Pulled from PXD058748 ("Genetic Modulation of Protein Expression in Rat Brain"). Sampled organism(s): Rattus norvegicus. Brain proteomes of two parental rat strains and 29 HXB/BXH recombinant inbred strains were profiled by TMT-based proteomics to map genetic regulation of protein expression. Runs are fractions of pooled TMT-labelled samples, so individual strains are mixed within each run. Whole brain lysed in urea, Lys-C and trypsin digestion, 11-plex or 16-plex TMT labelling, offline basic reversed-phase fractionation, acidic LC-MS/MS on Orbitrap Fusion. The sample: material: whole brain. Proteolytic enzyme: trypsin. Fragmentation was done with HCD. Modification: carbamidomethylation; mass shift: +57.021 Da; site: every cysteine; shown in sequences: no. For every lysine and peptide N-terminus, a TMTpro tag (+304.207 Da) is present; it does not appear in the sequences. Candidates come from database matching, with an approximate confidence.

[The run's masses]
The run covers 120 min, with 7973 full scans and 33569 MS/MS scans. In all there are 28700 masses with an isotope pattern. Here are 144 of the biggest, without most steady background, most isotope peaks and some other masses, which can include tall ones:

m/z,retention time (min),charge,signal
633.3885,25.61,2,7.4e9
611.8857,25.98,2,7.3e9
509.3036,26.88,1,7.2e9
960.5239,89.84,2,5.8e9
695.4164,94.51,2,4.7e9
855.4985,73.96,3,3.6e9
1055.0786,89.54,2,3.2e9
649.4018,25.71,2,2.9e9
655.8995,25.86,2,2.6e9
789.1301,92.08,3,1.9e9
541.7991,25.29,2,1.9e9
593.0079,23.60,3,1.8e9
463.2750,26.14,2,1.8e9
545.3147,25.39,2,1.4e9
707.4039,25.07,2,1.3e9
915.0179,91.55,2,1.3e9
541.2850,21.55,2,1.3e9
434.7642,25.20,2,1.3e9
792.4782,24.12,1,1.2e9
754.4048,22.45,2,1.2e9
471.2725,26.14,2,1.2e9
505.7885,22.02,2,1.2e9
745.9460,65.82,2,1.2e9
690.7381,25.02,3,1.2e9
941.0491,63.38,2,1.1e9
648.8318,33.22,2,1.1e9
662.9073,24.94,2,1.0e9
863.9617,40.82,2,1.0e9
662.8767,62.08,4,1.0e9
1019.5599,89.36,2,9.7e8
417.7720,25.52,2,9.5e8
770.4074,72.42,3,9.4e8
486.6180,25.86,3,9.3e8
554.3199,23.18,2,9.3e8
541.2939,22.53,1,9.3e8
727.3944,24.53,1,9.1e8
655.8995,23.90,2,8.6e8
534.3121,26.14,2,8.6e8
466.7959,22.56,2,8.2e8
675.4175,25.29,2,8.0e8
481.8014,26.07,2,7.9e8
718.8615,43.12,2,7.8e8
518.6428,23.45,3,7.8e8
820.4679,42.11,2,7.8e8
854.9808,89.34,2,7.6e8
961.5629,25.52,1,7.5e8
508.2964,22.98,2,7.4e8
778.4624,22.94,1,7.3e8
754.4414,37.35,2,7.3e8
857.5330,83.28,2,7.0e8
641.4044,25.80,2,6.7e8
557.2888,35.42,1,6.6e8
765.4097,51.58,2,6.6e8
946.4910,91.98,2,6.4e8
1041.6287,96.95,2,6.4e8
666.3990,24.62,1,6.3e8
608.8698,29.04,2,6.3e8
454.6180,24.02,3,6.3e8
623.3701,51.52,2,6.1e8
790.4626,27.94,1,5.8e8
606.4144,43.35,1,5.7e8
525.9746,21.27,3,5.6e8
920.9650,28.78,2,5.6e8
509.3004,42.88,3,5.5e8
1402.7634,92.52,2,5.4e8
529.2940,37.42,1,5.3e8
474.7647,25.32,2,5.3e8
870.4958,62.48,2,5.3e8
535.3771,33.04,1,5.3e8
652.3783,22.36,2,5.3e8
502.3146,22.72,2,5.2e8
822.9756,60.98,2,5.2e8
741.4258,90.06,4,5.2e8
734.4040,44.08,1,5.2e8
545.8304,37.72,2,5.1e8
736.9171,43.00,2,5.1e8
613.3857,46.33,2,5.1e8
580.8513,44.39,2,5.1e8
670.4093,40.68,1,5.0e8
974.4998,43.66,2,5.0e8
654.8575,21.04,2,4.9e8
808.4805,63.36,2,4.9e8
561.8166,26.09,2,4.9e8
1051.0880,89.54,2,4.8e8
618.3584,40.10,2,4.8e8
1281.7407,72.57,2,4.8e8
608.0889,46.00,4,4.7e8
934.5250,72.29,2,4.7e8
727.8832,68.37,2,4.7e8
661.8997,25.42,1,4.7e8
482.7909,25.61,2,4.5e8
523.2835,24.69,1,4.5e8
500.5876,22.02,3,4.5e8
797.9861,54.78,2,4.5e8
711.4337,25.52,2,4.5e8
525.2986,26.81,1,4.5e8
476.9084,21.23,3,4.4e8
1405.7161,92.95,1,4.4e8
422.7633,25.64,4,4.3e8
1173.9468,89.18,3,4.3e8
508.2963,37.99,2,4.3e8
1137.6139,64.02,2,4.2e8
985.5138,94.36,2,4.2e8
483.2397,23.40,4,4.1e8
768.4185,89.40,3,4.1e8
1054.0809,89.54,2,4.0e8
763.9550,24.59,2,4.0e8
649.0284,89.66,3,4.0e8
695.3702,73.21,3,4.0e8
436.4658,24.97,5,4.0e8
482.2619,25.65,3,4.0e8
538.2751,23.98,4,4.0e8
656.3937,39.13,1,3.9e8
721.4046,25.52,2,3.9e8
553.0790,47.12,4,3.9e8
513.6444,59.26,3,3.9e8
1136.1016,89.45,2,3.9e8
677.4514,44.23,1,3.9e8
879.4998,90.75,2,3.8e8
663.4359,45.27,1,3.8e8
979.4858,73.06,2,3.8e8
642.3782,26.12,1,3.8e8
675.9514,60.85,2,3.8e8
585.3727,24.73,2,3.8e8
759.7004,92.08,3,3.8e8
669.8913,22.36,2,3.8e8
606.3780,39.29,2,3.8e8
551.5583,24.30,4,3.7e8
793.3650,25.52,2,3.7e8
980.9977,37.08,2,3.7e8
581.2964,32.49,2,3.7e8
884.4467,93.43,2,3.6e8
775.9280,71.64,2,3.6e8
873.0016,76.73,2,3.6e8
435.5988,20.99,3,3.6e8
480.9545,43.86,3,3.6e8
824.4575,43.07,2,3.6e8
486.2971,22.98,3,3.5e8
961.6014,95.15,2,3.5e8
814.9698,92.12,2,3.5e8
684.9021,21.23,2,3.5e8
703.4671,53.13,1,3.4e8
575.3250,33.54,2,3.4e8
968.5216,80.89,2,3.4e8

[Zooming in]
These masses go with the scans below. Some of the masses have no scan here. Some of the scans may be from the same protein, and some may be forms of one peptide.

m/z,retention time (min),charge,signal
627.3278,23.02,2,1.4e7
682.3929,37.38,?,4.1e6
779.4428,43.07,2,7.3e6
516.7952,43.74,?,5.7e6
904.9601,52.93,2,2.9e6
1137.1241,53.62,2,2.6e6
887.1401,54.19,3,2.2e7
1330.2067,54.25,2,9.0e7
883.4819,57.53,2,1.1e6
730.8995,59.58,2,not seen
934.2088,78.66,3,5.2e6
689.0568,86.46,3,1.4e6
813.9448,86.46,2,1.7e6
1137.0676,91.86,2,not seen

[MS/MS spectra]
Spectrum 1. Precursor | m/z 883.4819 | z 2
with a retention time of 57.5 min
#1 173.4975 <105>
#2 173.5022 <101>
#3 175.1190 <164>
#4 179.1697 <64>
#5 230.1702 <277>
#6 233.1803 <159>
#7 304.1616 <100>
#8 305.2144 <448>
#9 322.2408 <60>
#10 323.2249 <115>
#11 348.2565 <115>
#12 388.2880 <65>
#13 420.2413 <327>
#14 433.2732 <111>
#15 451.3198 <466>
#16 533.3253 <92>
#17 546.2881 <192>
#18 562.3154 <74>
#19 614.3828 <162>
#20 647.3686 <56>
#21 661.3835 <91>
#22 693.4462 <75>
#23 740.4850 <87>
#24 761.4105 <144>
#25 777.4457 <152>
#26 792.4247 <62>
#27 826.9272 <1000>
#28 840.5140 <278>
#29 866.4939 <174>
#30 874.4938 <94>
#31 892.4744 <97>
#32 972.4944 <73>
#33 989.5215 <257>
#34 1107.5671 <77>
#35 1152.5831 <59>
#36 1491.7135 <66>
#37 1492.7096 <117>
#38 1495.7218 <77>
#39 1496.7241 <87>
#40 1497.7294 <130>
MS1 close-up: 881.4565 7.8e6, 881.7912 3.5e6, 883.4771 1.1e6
Assignments:
451.32,y1
614.38,y2
777.45,y3
892.47,y4
420.24,b1
533.33,b2
647.37,b3
761.41,b4
874.49,b5
989.52,b6
1152.58,b7
972.49,b6-NH3
305.21,cleaved tag
Shortlist:
- DINNIDYYK [almost certain, 99%]

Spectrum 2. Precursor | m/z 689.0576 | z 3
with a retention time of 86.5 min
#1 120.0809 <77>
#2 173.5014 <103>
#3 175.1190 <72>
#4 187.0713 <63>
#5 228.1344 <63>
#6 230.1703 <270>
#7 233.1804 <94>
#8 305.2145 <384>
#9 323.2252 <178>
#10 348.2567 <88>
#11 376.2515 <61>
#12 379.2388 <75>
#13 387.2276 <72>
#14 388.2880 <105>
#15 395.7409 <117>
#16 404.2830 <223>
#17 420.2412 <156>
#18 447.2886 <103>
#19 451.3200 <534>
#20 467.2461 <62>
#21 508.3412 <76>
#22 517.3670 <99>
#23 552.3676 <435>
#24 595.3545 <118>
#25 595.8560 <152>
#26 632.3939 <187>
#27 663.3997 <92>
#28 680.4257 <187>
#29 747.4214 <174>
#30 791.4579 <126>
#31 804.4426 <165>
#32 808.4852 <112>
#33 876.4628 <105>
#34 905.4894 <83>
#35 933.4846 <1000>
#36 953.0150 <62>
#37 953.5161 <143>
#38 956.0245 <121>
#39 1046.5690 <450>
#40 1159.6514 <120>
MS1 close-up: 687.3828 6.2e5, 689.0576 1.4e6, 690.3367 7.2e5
Assignments:
451.32,y1
508.34,y2
595.35,y7 2+
420.24,b1
632.39,b3
876.46,b5
305.21,cleaved tag
595.86,y7 2+ iso1
Shortlist:
- DVLEDIPRWEGK [highly likely, 90%]
Likely co-fragmented peptide: VLDDGELLVQQTK, charge 3, m/z 689.40; its peaks: b2 517.37, y2 552.37, y3 680.43, b4 747.42, b5 804.44, y4 808.49, b6 933.48, b7 1046.57, b8 1159.65

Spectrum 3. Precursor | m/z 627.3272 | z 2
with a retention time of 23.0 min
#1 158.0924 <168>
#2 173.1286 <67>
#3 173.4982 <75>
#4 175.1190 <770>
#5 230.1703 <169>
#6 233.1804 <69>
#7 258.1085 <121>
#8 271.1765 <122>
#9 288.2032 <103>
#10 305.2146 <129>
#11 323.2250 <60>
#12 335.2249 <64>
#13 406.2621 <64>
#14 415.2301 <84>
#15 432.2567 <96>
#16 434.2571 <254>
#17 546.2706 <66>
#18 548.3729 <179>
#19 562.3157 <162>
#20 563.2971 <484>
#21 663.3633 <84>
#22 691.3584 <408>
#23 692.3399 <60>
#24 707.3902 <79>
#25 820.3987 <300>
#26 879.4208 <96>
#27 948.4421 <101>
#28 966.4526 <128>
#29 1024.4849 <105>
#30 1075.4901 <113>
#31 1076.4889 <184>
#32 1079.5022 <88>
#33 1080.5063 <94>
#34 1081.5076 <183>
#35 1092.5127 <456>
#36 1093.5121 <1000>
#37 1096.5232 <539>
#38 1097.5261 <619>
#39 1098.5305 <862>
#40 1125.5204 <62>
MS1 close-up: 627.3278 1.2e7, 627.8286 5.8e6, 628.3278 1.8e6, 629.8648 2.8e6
Assignments:
175.12,y1
288.20,y2
432.26,y4
563.30,y5
692.34,y6
820.40,y7
434.26,b1
562.32,b2
691.36,b3
879.42,b5
966.45,b6
158.09,y1-NH3
271.18,y2-NH3
415.23,y4-NH3
546.27,y5-NH3
948.44,b6-H2O
406.26,a1
663.36,a3
258.11,int. QE
305.21,cleaved tag
Shortlist:
- EQEMGSLR [almost certain, 99%]

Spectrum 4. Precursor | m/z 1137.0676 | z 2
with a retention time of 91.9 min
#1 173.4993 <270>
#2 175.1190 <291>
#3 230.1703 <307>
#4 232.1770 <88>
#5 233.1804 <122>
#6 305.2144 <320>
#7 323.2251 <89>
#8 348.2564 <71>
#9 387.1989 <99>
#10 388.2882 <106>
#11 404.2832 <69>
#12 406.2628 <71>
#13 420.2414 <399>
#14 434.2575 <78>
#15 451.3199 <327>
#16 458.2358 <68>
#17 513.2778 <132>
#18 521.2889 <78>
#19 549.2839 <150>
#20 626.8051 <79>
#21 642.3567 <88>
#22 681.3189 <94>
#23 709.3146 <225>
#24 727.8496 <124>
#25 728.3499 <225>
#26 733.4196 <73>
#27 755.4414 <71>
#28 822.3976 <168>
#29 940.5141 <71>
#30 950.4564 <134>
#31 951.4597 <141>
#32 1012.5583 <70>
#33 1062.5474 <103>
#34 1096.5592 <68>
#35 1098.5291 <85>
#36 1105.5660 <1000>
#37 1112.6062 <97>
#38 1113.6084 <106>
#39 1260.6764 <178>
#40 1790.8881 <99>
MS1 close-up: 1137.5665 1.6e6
Assignments:
175.12,y1
420.24,b1
549.28,b2
709.31,b3
822.40,b4
950.46,b5
387.20,y3-CH4SO
458.24,y4-CH4SO
642.36,y6-CH4SO
755.44,y7-CH4SO
1112.61,y11-CH4SO
521.29,a2
681.32,a3
305.21,cleaved tag
951.46,b5 iso1
1113.61,y11-CH4SO iso1
Shortlist:
- DECLQFTANALALAM(+15.99)ER [highly likely, 90%]

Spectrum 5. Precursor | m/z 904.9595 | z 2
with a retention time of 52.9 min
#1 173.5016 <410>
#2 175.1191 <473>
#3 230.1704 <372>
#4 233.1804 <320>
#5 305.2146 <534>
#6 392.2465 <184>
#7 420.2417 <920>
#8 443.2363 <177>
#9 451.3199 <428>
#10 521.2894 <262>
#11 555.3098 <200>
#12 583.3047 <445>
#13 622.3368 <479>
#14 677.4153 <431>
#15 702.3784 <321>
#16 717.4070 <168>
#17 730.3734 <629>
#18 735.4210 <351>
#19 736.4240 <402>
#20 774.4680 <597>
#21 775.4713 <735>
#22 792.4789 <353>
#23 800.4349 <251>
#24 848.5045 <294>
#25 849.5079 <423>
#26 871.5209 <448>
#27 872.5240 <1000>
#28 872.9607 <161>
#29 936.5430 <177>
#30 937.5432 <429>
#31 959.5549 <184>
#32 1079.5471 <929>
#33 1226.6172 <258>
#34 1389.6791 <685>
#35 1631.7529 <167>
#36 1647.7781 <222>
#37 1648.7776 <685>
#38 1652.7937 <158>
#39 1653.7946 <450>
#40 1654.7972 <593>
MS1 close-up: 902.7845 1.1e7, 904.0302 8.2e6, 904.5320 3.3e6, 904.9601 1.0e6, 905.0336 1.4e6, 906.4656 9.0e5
Assignments:
175.12,y1
1079.55,y10
1226.62,y11
1389.68,y12
420.24,b1
583.30,b2
730.37,b3
392.25,a1
555.31,a2
702.38,a3
305.21,cleaved tag
Shortlist:
- DYFPATNSTAVYR [highly likely, 90%]
Likely co-fragmented peptide: SETILSPPPEK, charge 2, m/z 903.53; its peaks: y1 451.32, b2 521.29, b3 622.34, y3 677.42, b4 735.42, y4 774.47, b5 848.50, y5 871.52

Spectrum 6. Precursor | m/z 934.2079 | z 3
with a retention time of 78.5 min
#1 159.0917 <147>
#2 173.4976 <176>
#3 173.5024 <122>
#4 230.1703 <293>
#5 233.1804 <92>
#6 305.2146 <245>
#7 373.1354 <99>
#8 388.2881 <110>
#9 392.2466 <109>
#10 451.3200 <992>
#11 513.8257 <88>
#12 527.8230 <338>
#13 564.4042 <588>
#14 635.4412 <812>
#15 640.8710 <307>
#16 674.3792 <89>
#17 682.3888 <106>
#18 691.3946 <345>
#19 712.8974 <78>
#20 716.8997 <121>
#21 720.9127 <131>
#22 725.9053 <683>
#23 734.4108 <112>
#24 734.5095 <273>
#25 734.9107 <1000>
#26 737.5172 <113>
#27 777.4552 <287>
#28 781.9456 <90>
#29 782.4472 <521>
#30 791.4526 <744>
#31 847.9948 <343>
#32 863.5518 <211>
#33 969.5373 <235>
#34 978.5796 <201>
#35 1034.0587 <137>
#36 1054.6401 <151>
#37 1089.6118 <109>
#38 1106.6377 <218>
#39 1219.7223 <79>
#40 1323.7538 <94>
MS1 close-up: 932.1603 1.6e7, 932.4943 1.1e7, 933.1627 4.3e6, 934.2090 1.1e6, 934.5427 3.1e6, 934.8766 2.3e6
Assignments:
451.32,y1
564.40,y2
635.44,y3
734.51,y4
863.55,y5
978.58,y6
1106.64,y7
1219.72,y8
737.52,b1
1054.64,b4
527.82,b4 2+
640.87,b6 2+
691.39,b7 2+
734.91,b8 2+
791.45,b9 2+
847.99,b10 2+
969.54,b12 2+
1034.06,b13 2+
1089.61,y7-NH3
682.39,b7-H2O 2+
725.91,b8-H2O 2+
782.45,b9-H2O 2+
373.14,int. QDE
305.21,cleaved tag
Shortlist:
- KETSPETSLIQDEVALK [almost certain, 99%]

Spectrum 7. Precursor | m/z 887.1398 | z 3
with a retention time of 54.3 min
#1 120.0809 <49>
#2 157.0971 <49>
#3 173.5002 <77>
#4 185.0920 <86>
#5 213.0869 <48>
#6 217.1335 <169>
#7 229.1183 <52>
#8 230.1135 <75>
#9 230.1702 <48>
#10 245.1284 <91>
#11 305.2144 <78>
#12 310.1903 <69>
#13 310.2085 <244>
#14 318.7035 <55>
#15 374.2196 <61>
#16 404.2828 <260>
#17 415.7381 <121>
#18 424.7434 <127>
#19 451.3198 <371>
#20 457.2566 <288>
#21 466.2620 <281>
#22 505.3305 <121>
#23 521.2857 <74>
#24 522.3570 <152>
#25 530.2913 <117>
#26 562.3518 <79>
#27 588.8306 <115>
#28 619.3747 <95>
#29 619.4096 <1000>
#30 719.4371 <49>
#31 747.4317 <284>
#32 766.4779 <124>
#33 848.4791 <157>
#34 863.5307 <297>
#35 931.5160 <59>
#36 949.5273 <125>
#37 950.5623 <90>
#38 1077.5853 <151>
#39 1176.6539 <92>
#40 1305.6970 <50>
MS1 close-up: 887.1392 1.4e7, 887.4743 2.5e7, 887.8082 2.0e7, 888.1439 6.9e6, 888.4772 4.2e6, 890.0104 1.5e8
Assignments:
451.32,y1
522.36,y2
619.41,y3
310.21,y3 2+
766.48,y4
863.53,y5
950.56,y6
404.28,b1
505.33,b2
562.35,b3
619.37,b4
747.43,b5
848.48,b6
949.53,b7
1077.59,b8
1176.65,b9
1305.70,b10
931.52,b7-H2O
719.44,a5
157.10,int. SP-CO
185.09,int. SP
217.13,int. PF-CO
229.12,int. VE
230.11,int. QT
245.13,int. PF
120.08,imm F
305.21,cleaved tag
Shortlist:
- VTGGQTTQVETSSESPFPAK [almost certain, 99%]

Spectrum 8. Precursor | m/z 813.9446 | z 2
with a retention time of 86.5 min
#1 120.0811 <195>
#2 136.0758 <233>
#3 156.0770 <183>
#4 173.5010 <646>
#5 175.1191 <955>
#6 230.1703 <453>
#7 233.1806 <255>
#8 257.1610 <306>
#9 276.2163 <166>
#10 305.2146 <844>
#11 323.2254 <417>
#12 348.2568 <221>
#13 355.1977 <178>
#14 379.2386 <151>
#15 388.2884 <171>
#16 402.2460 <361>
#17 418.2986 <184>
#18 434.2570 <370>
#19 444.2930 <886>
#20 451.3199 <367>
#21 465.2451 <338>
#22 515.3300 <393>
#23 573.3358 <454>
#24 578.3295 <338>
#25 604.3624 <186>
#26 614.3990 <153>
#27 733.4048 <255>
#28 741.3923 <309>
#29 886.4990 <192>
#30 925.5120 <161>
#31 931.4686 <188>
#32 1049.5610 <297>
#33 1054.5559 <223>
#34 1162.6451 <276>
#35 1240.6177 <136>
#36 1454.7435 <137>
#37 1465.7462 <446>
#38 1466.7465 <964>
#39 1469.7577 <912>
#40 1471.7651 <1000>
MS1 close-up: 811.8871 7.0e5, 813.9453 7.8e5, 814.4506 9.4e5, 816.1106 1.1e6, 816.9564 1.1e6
Assignments:
175.12,y1
444.29,y4
573.34,y5
886.50,y8
1049.56,y9
1162.65,y10
465.25,b1
578.33,b2
741.39,b3
925.51,b5
1054.56,b6
1240.62,b8
257.16,y2-NH3
136.08,imm Y
305.21,cleaved tag
Shortlist:
- CLYALEEGIVR [almost certain, 99%]

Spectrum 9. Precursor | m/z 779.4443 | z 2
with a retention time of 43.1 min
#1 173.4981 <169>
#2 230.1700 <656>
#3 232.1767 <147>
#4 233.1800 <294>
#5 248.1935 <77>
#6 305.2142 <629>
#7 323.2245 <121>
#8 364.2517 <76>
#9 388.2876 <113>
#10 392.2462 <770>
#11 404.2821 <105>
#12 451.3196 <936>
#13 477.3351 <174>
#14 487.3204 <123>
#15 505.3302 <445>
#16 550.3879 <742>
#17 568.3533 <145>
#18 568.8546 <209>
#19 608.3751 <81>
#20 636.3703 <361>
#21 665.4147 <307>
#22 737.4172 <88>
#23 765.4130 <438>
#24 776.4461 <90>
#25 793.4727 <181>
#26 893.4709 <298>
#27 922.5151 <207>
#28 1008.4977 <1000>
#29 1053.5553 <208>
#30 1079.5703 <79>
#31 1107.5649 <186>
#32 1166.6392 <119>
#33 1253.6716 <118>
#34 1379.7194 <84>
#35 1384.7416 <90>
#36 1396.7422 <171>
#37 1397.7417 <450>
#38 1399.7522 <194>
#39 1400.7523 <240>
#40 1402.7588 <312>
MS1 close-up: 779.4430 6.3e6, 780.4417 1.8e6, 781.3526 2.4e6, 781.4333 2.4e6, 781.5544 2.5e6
Assignments:
451.32,y1
550.39,y2
665.41,y3
793.47,y4
922.52,y5
1053.56,y6
1166.64,y7
392.25,b1
505.33,b2
636.37,b3
765.41,b4
893.47,b5
1008.50,b6
1107.56,b7
776.45,y4-NH3
487.32,b2-H2O
364.25,a1
477.34,a2
608.38,a3
737.42,a4
1079.57,a7
305.21,cleaved tag
Shortlist:
- SLMEQDVK [almost certain, 99%]

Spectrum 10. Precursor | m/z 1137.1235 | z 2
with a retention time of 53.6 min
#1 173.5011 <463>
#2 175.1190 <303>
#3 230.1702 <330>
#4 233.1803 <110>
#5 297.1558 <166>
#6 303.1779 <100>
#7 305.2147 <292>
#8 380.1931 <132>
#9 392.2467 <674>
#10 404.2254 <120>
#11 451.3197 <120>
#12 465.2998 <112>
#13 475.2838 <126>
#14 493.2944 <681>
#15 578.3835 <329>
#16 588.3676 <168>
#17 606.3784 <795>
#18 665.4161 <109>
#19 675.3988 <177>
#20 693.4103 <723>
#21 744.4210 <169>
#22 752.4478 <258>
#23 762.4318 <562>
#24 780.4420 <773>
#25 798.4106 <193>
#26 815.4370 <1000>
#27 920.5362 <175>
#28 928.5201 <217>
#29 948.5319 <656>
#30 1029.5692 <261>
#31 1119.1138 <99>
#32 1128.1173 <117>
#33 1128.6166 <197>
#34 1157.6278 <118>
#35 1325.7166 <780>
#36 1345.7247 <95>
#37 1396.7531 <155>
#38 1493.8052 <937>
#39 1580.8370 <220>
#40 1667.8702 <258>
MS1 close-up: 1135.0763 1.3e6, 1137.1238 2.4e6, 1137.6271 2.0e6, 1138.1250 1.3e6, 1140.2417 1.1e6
Assignments:
175.12,y1
303.18,y2
404.23,y3
815.44,y7
928.52,y8
1029.57,y9
1157.63,y10
1325.72,y12
1396.75,y13
1493.81,y14
1580.84,y15
1667.87,y16
392.25,b1
493.29,b2
606.38,b3
693.41,b4
780.44,b5
948.53,b7
1345.72,b11
798.41,y7-NH3
475.28,b2-H2O
588.37,b3-H2O
675.40,b4-H2O
762.43,b5-H2O
465.30,a2
578.38,a3
665.42,a4
752.45,a5
920.54,a7
1128.12,precursor-H2O 2+
1128.62,precursor-NH3 2+
297.16,int. PAQ
305.21,cleaved tag
Shortlist:
- STLSSPAPAQTLPNSITQR [almost certain, 99%]

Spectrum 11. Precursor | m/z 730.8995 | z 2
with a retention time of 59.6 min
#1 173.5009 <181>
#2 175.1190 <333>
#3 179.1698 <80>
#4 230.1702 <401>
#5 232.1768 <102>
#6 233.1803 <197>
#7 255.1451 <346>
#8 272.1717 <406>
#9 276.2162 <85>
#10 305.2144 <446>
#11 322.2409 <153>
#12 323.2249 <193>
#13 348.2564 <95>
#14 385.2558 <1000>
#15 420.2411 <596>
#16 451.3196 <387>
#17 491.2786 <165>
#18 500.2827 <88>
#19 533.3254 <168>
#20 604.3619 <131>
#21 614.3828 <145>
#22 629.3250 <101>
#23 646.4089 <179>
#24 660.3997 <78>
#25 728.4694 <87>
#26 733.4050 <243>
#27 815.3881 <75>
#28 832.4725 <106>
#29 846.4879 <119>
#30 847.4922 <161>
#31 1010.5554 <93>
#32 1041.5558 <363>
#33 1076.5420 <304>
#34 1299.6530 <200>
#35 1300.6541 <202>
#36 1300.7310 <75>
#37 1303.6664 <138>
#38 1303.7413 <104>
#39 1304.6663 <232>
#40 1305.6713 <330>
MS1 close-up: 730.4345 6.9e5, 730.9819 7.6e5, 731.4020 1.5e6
Assignments:
175.12,y1
272.17,y2
385.26,y3
500.28,y4
629.33,y5
815.39,y7
1041.56,y9
420.24,b1
533.33,b2
646.41,b3
832.47,b5
1076.54,b7
255.15,y2-NH3
305.21,cleaved tag
Shortlist:
- DLLGEEDIPR [almost certain, 99%]

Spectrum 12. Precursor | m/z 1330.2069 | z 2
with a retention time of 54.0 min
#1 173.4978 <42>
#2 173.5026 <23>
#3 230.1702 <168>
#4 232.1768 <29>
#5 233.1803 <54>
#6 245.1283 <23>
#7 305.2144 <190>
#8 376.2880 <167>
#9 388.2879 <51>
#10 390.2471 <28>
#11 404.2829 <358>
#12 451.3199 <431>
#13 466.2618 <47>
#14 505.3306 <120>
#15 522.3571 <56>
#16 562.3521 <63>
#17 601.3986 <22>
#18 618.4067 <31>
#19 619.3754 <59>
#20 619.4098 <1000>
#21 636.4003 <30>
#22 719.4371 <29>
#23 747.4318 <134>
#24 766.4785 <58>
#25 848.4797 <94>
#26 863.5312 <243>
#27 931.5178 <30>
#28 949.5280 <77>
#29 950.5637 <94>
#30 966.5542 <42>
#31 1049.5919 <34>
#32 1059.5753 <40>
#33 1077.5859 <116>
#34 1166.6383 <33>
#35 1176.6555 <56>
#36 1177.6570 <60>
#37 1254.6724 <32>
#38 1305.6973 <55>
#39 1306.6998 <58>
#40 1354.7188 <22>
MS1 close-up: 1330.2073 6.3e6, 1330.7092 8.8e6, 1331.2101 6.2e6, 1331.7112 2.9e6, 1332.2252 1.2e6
Same neutral mass as scan 7, at another charge and at about the same time. Recurring here: scan 7's b9, b10, y1, y2, y3, y4, y5 and y6.
Assignments:
451.32,y1
522.36,y2
619.41,y3
766.48,y4
863.53,y5
950.56,y6
1166.64,y8
1354.72,y10
404.28,b1
505.33,b2
562.35,b3
619.38,b4
747.43,b5
848.48,b6
949.53,b7
1077.59,b8
1176.66,b9
1305.70,b10
601.40,y3-H2O
931.52,b7-H2O
1059.58,b8-H2O
376.29,a1
719.44,a5
1049.59,a8
245.13,int. PF
305.21,cleaved tag
1177.66,b9 iso1
1306.70,b10 iso1
Shortlist:
- VTGGQTTQVETSSESPFPAK [almost certain, 99%]

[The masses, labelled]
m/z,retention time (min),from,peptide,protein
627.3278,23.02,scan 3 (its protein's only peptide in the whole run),EQEMGSLR,Rilpl1 (rests on one peptide)
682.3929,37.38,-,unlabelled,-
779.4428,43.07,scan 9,SLMEQDVK,Fermt2
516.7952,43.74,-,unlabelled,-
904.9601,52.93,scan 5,DYFPATNSTAVYR,Baiap3
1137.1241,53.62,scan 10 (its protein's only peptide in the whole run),STLSSPAPAQTLPNSITQR,"Treacher Collins Franceschetti syndrome 1, homolog (Predicted), isoform CRA_a (A6IXE0) (rests on one peptide)"
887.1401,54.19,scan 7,VTGGQTTQVETSSESPFPAK,Map2
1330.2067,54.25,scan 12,VTGGQTTQVETSSESPFPAK,Map2
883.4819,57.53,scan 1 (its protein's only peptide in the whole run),DINNIDYYK,Fgfr2 (rests on one peptide)
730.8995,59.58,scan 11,DLLGEEDIPR,Dlg4
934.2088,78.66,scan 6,KETSPETSLIQDEVALK,Map2
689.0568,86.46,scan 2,DVLEDIPRWEGK,Map2
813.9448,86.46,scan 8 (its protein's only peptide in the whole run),CLYALEEGIVR,Mrpl27 (rests on one peptide)
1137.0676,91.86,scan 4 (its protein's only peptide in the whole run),DECLQFTANALALAM(+15.99)ER,Psmb6 (rests on one peptide)

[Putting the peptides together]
- Scans 2, 6, 7 and 12: 3 peptides of Microtubule-associated protein 2 (Map2, P15146). These scans cover residues 296-307, 778-797 and 1159-1175 of its 1861 residues.